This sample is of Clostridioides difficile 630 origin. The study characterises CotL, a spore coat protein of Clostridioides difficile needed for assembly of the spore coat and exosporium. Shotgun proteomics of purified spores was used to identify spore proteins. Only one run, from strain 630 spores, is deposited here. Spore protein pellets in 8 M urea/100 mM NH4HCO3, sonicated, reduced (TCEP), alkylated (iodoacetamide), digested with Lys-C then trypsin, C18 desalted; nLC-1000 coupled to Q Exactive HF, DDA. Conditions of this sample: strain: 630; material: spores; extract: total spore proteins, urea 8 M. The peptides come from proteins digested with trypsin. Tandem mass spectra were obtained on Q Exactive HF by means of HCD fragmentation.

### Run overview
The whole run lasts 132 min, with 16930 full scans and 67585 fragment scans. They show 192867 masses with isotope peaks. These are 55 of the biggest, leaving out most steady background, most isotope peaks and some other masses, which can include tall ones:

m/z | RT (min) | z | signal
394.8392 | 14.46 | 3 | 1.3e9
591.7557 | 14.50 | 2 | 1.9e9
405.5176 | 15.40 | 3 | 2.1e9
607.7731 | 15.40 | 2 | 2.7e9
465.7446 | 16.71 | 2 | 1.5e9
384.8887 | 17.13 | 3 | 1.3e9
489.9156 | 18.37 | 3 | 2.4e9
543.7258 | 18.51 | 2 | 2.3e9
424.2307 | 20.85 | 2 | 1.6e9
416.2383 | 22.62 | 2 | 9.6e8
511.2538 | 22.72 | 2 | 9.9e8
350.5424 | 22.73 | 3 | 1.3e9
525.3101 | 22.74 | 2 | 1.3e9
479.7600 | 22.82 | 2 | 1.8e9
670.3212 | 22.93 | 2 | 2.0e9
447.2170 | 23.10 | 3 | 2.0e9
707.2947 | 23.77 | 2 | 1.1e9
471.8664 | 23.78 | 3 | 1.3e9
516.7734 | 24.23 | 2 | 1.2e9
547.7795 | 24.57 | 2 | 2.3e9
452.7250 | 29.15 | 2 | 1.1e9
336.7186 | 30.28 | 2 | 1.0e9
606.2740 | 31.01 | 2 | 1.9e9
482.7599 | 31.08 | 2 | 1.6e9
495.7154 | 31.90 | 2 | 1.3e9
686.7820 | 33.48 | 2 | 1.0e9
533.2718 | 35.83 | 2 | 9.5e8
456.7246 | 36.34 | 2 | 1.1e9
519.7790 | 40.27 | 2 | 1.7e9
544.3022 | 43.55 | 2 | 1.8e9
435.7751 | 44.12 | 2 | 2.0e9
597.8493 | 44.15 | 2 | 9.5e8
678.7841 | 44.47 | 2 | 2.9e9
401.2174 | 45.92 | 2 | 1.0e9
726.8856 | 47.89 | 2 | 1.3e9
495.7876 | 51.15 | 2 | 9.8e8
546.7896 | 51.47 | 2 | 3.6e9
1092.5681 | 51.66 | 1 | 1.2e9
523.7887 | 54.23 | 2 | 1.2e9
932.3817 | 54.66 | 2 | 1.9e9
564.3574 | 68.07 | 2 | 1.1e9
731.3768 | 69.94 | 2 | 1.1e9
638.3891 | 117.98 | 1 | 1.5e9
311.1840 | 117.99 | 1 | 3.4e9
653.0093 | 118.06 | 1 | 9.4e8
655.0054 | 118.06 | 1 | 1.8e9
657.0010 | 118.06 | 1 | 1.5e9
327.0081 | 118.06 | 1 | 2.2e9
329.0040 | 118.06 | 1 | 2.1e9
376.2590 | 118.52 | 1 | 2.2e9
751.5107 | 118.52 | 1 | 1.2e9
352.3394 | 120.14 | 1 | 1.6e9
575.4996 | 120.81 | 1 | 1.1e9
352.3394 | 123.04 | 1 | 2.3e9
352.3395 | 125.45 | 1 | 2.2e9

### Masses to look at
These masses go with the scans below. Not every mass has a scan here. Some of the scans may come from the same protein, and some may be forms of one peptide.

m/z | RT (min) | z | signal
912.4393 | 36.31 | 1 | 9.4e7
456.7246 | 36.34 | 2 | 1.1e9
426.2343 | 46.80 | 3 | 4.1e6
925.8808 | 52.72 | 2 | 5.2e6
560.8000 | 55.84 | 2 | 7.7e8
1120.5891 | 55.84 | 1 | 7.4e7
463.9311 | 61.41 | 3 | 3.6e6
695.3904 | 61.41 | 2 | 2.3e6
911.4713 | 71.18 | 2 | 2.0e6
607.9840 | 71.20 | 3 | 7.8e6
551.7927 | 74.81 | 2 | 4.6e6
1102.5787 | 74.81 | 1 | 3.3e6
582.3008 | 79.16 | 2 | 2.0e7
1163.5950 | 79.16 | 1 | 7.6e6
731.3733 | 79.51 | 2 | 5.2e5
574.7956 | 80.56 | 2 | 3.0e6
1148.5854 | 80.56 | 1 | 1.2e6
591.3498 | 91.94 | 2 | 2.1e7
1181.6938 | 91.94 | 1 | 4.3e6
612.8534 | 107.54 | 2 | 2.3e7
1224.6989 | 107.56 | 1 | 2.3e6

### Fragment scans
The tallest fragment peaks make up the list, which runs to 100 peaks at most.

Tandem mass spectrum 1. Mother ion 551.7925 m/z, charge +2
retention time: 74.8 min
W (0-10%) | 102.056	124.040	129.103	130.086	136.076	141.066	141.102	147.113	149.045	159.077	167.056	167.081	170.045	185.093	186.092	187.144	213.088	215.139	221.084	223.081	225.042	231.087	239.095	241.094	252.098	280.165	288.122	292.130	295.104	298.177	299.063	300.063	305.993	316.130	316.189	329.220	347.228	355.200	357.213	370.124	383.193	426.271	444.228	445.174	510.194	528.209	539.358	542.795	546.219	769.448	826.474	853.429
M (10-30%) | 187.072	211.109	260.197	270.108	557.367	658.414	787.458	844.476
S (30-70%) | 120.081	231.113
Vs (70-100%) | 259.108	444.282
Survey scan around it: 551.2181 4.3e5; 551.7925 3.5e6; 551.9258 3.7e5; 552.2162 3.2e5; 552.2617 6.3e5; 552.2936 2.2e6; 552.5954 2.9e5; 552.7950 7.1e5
First choice: FE(-h2o)GETLPSLK (90%)
Protein: Aminotransferase (CD630_36640, Q181R8)
Fragment matches: 102.056 = imm. E, 120.081 = imm. F, 129.103 = y1-H2O, 130.086 = y1-NH3, 147.113 = y1, 159.077 = GE-CO internal, 167.081 = PS-H2O internal, 185.093 = PS internal, 187.072 = GE internal, 187.144 = TL-CO internal, 215.139 = TL internal, 231.113 = a2, 241.094 = b2-H2O, 259.108 = b2, 260.197 = y2, 270.108 = GET-H2O internal, 280.165 = LPS-H2O internal, 288.122 = GET internal, 298.177 = LPS internal, 316.130 = b3, 329.220 = y3-H2O, 347.228 = y3, 426.271 = y4-H2O, 444.282 = y4, 445.174 = b4, 528.209 = b5-H2O, 539.358 = y5-H2O, 546.219 = b5, 557.367 = y5, 658.414 = y6, 769.448 = y7-H2O, 787.458 = y7, 826.474 = y8-H2O, 844.476 = y8

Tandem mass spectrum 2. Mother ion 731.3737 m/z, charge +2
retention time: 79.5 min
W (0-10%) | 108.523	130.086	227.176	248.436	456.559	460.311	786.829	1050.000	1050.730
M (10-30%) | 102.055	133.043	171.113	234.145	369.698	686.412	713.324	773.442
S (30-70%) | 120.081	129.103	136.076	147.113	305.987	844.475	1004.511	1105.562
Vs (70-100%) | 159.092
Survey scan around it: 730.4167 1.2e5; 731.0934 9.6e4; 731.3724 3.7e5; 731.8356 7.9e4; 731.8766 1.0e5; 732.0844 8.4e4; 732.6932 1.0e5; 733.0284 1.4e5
First choice: LGWTC(cam)ASPEILSK (99%)
Protein: Aminotransferase (CD630_36640, Q181R8)
Fragment matches: 102.055 = imm. E, 129.103 = y1-H2O, 130.086 = y1-NH3, 133.043 = imm. C(cam), 147.113 = y1, 159.092 = imm. W, 171.113 = b2, 227.176 = IL internal, 234.145 = y2, 460.311 = y4, 686.412 = y6, 773.442 = y7, 844.475 = y8, 1004.511 = y9, 1105.562 = y10

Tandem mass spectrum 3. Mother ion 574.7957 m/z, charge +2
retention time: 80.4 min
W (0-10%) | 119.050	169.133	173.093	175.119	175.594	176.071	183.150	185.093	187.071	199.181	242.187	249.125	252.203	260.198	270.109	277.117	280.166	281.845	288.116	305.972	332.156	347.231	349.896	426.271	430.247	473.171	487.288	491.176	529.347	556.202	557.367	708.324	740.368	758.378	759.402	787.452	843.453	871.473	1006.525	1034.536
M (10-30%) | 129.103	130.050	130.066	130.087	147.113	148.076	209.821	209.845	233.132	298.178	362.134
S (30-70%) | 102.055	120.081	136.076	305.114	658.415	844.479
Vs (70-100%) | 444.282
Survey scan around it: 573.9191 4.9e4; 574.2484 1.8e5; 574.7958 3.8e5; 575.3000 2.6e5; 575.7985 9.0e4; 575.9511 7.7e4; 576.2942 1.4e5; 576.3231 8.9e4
Against scan 1, this peptide measures about 46.01 Da heavier. The peaks in common include that scan's y1, y2, y3, y4, y5, y6, y7 and y8. Moved by the same mass: that scan's b2 to 305.114, b3 to 362.134, b4 to 491.176.
First choice: (fo)-FEGETLPSLK (85%)
Protein: Aminotransferase (CD630_36640, Q181R8)
Fragment matches: 102.055 = imm. E, 120.081 = imm. F, 129.103 = y1-H2O, 130.087 = y1-NH3, 147.113 = y1, 148.076 = a1, 176.071 = b1, 185.093 = PS internal, 187.071 = EG internal, 242.187 = y2-H2O, 260.198 = y2, 277.117 = a2, 280.166 = LPS-H2O internal, 298.178 = LPS internal, 305.114 = b2, 347.231 = y3, 362.134 = b3, 426.271 = y4-H2O, 444.282 = y4, 473.171 = b4-H2O, 491.176 = b4, 557.367 = y5, 658.415 = y6, 787.452 = y7, 844.479 = y8

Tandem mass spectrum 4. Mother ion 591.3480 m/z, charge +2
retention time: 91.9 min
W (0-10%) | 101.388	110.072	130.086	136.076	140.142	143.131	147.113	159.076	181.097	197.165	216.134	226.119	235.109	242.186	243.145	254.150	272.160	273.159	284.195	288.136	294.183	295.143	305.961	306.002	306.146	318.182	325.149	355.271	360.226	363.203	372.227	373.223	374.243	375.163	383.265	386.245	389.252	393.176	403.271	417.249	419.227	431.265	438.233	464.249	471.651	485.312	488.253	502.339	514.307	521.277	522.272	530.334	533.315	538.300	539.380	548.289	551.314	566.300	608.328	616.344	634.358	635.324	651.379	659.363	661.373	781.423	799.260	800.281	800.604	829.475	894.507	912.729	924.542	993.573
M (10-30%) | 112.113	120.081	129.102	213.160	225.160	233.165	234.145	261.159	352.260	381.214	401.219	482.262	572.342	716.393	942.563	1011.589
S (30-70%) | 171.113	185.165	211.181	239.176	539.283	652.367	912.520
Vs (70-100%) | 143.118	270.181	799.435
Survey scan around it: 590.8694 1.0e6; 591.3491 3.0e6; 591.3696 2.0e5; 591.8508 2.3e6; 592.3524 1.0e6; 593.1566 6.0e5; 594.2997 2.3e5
First choice: GLVIFLGTFSK (99%)
Protein: Aminotransferase (CD630_36640, Q181R8)
Fragment matches: 120.081 = imm. F, 129.102 = y1-H2O, 130.086 = y1-NH3, 143.118 = a2, 147.113 = y1, 159.076 = GT internal, 171.113 = b2, 185.165 = LV-CO internal, 213.160 = LV internal, 216.134 = y2-H2O, 233.165 = IF-CO internal, 234.145 = y2, 235.109 = FS internal, 242.186 = a3, 254.150 = LGT-H2O internal, 261.159 = IF internal, 270.181 = b3, 272.160 = LGT internal, 288.136 = GTF-H2O internal, 306.146 = GTF internal, 318.182 = FLG internal, 355.271 = a4, 360.226 = VIF internal, 363.203 = y3-H2O, 374.243 = IFL internal, 381.214 = y3, 383.265 = b4, 393.176 = GTFS internal, 419.227 = FLGT internal, 431.265 = IFLG internal, 464.249 = y4-H2O, 482.262 = y4, 502.339 = a5, 521.277 = y5-H2O, 530.334 = b5, 539.283 = y5, 634.358 = y6-H2O, 652.367 = y6, 781.423 = y7-H2O, 799.435 = y7, 894.507 = y8-H2O, 912.520 = y8, 993.573 = y9-H2O, 1011.589 = y9

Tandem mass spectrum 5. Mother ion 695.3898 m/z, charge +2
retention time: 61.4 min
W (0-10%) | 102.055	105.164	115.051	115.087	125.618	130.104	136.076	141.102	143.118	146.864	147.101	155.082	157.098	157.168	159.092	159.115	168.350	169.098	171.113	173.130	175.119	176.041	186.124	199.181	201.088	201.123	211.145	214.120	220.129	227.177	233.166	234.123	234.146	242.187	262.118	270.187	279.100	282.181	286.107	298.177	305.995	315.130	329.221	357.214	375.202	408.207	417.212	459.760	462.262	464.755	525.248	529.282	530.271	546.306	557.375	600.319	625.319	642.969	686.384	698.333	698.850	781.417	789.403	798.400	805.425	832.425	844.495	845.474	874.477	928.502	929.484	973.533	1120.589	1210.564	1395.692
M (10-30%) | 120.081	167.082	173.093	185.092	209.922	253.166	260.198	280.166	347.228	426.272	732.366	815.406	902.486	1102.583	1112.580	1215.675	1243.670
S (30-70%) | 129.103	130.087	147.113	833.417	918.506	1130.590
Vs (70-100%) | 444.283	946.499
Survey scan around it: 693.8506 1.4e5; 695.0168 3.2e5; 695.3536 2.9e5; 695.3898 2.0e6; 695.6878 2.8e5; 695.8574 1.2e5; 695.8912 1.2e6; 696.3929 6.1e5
Compared with scan 3, this peptide measures about 241.19 Da heavier. Shared peaks include scan 3's y1, y2, y3, y4 and y5. Moved by the same mass: that scan's b2 to 546.306 (b4 here), b4 to 732.366 (b6 here).
First choice: LRFEGETLPSLK (99%)
Protein: Aminotransferase (CD630_36640, Q181R8)
Fragment matches: 102.055 = imm. E, 120.081 = imm. F, 129.103 = y1-H2O, 130.087 = y1-NH3, 130.104 = y1-H2O iso1, 147.113 = y1, 157.098 = PS-CO internal, 167.082 = PS-H2O internal, 173.130 = SL-CO internal, 185.092 = PS internal, 201.123 = SL internal, 211.145 = LP internal, 242.187 = y2-H2O, 253.166 = b2-NH3, 260.198 = y2, 270.187 = b2, 280.166 = LPS-H2O internal, 298.177 = LPS internal, 329.221 = y3-H2O, 347.228 = y3, 408.207 = b7-H2O^2+, 417.212 = b7^2+, 426.272 = y4-H2O, 444.283 = y4, 464.755 = b8-H2O^2+, 529.282 = b4-NH3, 546.306 = b4, 557.375 = y5, 686.384 = parent-H2O^2+, 732.366 = b6, 805.425 = a7, 815.406 = b7-H2O, 833.417 = b7, 918.506 = a8, 928.502 = b8-H2O, 929.484 = b8-NH3, 946.499 = b8, 973.533 = y9, 1102.583 = y10-H2O, 1112.580 = b10-H2O, 1120.589 = y10, 1130.590 = b10, 1215.675 = a11, 1243.670 = b11

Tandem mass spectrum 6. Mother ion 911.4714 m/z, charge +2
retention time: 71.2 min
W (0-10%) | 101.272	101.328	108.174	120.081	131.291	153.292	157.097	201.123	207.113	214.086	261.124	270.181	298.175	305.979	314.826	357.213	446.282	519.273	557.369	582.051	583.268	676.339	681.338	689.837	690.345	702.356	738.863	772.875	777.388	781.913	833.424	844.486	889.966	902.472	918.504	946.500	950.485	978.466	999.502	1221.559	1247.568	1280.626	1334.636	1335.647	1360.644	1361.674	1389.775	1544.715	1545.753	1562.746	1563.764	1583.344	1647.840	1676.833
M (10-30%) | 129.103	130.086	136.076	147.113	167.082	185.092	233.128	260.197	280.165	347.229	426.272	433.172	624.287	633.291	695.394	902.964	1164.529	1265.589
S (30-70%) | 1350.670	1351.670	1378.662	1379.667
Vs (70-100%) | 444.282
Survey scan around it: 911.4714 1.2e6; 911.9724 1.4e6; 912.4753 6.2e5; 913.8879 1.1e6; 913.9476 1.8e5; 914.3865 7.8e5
Compared with scan 5, the neutral mass is about 432.16 Da heavier. Recurring here: scan 5's y1, y2, y3, y4 and y5. Moved by the same mass, divided by the ion's charge: scan 5's b2 to 702.356 (b6 here), b4 to 978.466 (b8 here), b6 to 1164.529 (b10 here), b7 to 1265.589 (b11 here), b7^2+ to 633.291 (b11^2+ here).
First choice: PYGDLRFEGETLPSLK (99%)
Protein: Aminotransferase (CD630_36640, Q181R8)
Fragment matches: 120.081 = imm. F, 129.103 = y1-H2O, 130.086 = y1-NH3, 136.076 = imm. Y, 147.113 = y1, 157.097 = PS-CO internal, 167.082 = PS-H2O internal, 185.092 = PS internal, 201.123 = SL internal, 233.128 = a2, 260.197 = y2, 261.124 = b2, 280.165 = LPS-H2O internal, 298.175 = LPS internal, 347.229 = y3, 426.272 = y4-H2O, 433.172 = b4, 444.282 = y4, 557.369 = y5, 624.287 = b11-H2O^2+, 633.291 = b11^2+, 689.837 = b12^2+, 695.394 = y12^2+, 702.356 = b6, 772.875 = b14-H2O^2+, 844.486 = y8, 902.472 = parent-H2O^2+, 902.964 = parent-NH3^2+, 978.466 = b8, 1164.529 = b10, 1247.568 = b11-H2O, 1265.589 = b11, 1350.670 = a12, 1351.670 = a12 iso1, 1360.644 = b12-H2O, 1378.662 = b12, 1379.667 = b12 iso1, 1389.775 = y12, 1562.746 = b14

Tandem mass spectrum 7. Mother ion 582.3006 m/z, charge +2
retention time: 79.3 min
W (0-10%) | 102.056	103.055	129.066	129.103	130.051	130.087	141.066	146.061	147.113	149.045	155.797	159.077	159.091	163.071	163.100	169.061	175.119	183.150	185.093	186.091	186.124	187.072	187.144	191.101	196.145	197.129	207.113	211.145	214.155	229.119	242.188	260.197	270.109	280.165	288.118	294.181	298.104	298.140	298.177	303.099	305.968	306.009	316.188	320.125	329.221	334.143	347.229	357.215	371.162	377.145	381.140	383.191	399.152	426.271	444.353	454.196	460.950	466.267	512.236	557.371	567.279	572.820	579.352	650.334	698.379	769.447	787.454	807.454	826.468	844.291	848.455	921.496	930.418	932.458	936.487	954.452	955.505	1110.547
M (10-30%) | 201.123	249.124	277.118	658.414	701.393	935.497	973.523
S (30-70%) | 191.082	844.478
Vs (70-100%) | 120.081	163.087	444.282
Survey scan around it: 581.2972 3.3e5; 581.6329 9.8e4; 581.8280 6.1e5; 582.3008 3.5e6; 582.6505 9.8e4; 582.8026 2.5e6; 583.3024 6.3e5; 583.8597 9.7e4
Compared with scan 3, the neutral mass is about 15.01 Da heavier. Shared peaks include that scan's y1, y2, y3, y4, y5, y6, y7 and y8. Shifted by that mass: scan 3's b1 to 191.082, b2 to 320.125, b3 to 377.145.
First choice: (carb)-FEGETLPSLK (85%)
Protein: Aminotransferase (CD630_36640, Q181R8)
Fragment matches: 102.056 = imm. E, 120.081 = imm. F, 129.103 = y1-H2O, 130.087 = y1-NH3, 147.113 = y1, 159.077 = EG-CO internal, 163.087 = a1, 169.061 = EG-H2O internal, 183.150 = LP-CO internal, 185.093 = PS internal, 187.072 = EG internal, 191.082 = b1, 201.123 = SL internal, 211.145 = LP internal, 242.188 = y2-H2O, 260.197 = y2, 270.109 = GET-H2O internal, 280.165 = LPS-H2O internal, 288.118 = GET internal, 298.177 = LPS internal, 320.125 = b2, 329.221 = y3-H2O, 347.229 = y3, 377.145 = b3, 426.271 = y4-H2O, 444.282 = y4, 557.371 = y5, 658.414 = y6, 769.447 = y7-H2O, 787.454 = y7, 826.468 = y8-H2O, 844.478 = y8, 955.505 = y9-H2O, 973.523 = y9

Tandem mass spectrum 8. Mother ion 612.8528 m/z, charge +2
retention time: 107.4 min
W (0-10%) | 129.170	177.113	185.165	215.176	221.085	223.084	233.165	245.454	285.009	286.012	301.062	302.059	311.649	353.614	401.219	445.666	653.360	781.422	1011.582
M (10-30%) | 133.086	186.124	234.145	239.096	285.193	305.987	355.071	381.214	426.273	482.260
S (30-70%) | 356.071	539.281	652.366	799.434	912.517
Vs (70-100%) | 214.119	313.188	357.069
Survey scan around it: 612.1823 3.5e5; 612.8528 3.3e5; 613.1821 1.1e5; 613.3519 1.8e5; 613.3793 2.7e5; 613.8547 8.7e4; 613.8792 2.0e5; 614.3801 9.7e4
Against scan 4, the neutral mass is about 43.01 Da heavier. Shared peaks include that scan's y2, y3, y4, y5, y6, y7, y8 and y9. Moved by the same mass: that scan's b2 to 214.119, b3 to 313.188, b4 to 426.273.
First choice: (carb)-GLVIFLGTFSK (90%)
Protein: Aminotransferase (CD630_36640, Q181R8)
Fragment matches: 186.124 = a2, 214.119 = b2, 234.145 = y2, 285.193 = a3, 313.188 = b3, 381.214 = y3, 426.273 = b4, 482.260 = y4, 539.281 = y5, 652.366 = y6, 781.422 = y7-H2O, 799.434 = y7, 912.517 = y8, 1011.582 = y9

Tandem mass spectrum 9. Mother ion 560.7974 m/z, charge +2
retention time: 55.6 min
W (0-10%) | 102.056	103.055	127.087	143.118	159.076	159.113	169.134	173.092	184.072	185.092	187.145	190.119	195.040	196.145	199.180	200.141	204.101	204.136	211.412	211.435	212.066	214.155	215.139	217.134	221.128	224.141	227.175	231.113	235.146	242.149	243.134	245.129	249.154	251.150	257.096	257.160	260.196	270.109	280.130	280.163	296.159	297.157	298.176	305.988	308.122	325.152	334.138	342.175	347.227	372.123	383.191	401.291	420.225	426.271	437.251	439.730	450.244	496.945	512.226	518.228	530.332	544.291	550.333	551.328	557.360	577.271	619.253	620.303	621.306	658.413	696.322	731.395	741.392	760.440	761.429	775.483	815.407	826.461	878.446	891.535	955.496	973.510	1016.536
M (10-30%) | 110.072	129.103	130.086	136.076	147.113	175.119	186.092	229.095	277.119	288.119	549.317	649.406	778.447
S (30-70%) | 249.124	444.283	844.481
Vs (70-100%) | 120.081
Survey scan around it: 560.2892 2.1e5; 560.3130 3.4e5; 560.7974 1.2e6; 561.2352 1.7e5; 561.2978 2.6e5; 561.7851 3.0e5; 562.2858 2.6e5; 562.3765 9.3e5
Relative to scan 1, the neutral mass is about 18.01 Da heavier. Shared peaks include that scan's y1, y2, y3, y4, y5, y6 and y8. Shifted by that mass: that scan's b2 to 277.119, b3 to 334.138.
First choice: FEGETLPSLK (99%)
Protein: Aminotransferase (CD630_36640, Q181R8)
Fragment matches: 102.056 = imm. E, 120.081 = imm. F, 129.103 = y1-H2O, 130.086 = y1-NH3, 147.113 = y1, 185.092 = PS internal, 187.145 = TL-CO internal, 215.139 = TL internal, 249.124 = a2, 260.196 = y2, 270.109 = GET-H2O internal, 277.119 = b2, 280.163 = LPS-H2O internal, 288.119 = GET internal, 298.176 = LPS internal, 334.138 = b3, 347.227 = y3, 426.271 = y4-H2O, 444.283 = y4, 557.360 = y5, 658.413 = y6, 826.461 = y8-H2O, 844.481 = y8, 955.496 = y9-H2O, 973.510 = y9

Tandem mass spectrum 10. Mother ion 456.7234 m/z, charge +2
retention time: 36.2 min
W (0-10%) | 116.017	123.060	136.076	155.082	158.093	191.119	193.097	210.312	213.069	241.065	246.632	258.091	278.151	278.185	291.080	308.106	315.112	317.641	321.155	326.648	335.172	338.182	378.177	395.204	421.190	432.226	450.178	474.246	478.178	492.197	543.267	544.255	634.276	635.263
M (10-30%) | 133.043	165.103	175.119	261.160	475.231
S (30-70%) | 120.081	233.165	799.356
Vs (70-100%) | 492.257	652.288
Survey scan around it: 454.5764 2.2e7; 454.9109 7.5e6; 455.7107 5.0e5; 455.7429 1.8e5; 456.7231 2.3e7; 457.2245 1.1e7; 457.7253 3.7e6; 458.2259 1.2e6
First choice: IFC(cam)PGYR (99%)
Protein: Aminotransferase (CD630_36640, Q181R8)
Fragment matches: 120.081 = imm. F, 133.043 = imm. C(cam), 136.076 = imm. Y, 155.082 = PG internal, 158.093 = y1-NH3, 175.119 = y1, 233.165 = a2, 246.632 = y4^2+, 258.091 = C(cam)P internal, 261.160 = b2, 308.106 = FC(cam) internal, 315.112 = C(cam)PG internal, 321.155 = y2-NH3, 326.648 = y5^2+, 338.182 = y2, 378.177 = y3-NH3, 395.204 = y3, 421.190 = b3, 474.246 = y4-H2O, 475.231 = y4-NH3, 478.178 = C(cam)PGY internal, 492.257 = y4, 635.263 = y5-NH3, 652.288 = y5, 799.356 = y6

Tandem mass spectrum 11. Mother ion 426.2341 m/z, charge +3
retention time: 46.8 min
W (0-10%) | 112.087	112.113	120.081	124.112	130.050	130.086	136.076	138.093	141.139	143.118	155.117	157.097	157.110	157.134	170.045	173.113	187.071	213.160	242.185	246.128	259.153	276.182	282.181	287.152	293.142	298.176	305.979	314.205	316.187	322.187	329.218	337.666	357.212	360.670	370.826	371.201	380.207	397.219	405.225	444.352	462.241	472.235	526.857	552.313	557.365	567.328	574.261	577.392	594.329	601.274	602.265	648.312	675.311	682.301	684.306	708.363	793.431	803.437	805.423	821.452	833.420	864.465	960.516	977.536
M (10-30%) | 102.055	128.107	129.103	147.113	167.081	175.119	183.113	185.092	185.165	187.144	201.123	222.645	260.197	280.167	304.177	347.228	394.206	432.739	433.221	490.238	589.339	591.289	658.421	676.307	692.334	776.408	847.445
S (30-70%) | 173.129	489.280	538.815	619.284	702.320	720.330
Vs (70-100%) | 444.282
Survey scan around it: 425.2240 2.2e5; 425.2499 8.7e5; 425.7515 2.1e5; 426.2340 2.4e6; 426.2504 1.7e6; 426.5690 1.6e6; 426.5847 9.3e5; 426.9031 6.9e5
Compared with scan 5, this peptide measures about 113.08 Da lighter. Recurring here: that scan's y1, y2, y3, y4 and y5. Moved by the same mass, divided by the ion's charge: that scan's b4 to 433.221 (b3 here), b6 to 619.284 (b5 here), b7 to 720.330 (b6 here), b7^2+ to 360.670 (b6^2+ here), b8 to 833.420 (b7 here).
First choice: RFEGETLPSLK (99%)
Protein: Aminotransferase (CD630_36640, Q181R8)
Fragment matches: 102.055 = imm. E, 112.087 = imm. R-NH3, 120.081 = imm. F, 129.103 = y1-H2O, 130.086 = y1-NH3, 147.113 = y1, 157.097 = PS-CO internal, 167.081 = PS-H2O internal, 173.129 = SL-CO internal, 183.113 = SL-H2O internal, 185.092 = PS internal, 187.071 = EG internal, 201.123 = SL internal, 222.645 = y4^2+, 242.185 = y2-H2O, 260.197 = y2, 276.182 = a2, 280.167 = LPS-H2O internal, 287.152 = b2-NH3, 298.176 = LPS internal, 304.177 = b2, 329.218 = y3-H2O, 347.228 = y3, 360.670 = b6^2+, 405.225 = a3, 433.221 = b3, 444.282 = y4, 472.235 = b4-H2O, 490.238 = b4, 557.365 = y5, 591.289 = a5, 601.274 = b5-H2O, 602.265 = b5-NH3, 619.284 = b5, 658.421 = y6, 692.334 = a6, 702.320 = b6-H2O, 720.330 = b6, 805.423 = a7, 833.420 = b7

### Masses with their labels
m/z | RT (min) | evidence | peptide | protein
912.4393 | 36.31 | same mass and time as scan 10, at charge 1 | IFC(cam)PGYR | Aminotransferase (Q181R8)
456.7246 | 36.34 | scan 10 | IFC(cam)PGYR | Aminotransferase (Q181R8)
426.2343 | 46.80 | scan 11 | RFEGETLPSLK | Aminotransferase (Q181R8)
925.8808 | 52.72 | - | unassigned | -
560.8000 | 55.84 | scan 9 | FEGETLPSLK | Aminotransferase (Q181R8)
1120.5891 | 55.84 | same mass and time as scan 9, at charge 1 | FEGETLPSLK | Aminotransferase (Q181R8)
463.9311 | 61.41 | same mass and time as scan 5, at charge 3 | LRFEGETLPSLK | Aminotransferase (Q181R8)
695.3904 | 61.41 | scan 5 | LRFEGETLPSLK | Aminotransferase (Q181R8)
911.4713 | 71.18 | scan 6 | PYGDLRFEGETLPSLK | Aminotransferase (Q181R8)
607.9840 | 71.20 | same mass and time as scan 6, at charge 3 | PYGDLRFEGETLPSLK | Aminotransferase (Q181R8)
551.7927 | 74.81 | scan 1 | FE(-h2o)GETLPSLK | Aminotransferase (Q181R8)
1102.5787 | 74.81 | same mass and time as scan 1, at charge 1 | FE(-h2o)GETLPSLK | Aminotransferase (Q181R8)
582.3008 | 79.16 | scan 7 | (carb)-FEGETLPSLK | Aminotransferase (Q181R8)
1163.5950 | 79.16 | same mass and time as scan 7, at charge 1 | (carb)-FEGETLPSLK | Aminotransferase (Q181R8)
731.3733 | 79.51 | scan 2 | LGWTC(cam)ASPEILSK | Aminotransferase (Q181R8)
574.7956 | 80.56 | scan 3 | (fo)-FEGETLPSLK | Aminotransferase (Q181R8)
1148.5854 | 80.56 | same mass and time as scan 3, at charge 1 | (fo)-FEGETLPSLK | Aminotransferase (Q181R8)
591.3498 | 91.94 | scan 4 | GLVIFLGTFSK | Aminotransferase (Q181R8)
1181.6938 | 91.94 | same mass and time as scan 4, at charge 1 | GLVIFLGTFSK | Aminotransferase (Q181R8)
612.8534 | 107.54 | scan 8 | (carb)-GLVIFLGTFSK | Aminotransferase (Q181R8)
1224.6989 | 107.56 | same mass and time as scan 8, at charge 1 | (carb)-GLVIFLGTFSK | Aminotransferase (Q181R8)

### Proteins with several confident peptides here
- Scans 1, 2, 3, 4, 5, 6, 7, 8, 9, 10 and 11: 7 peptides of Aminotransferase (CD630_36640, Q181R8). These scans cover residues 206-221 and 227-257 of its 398 residues.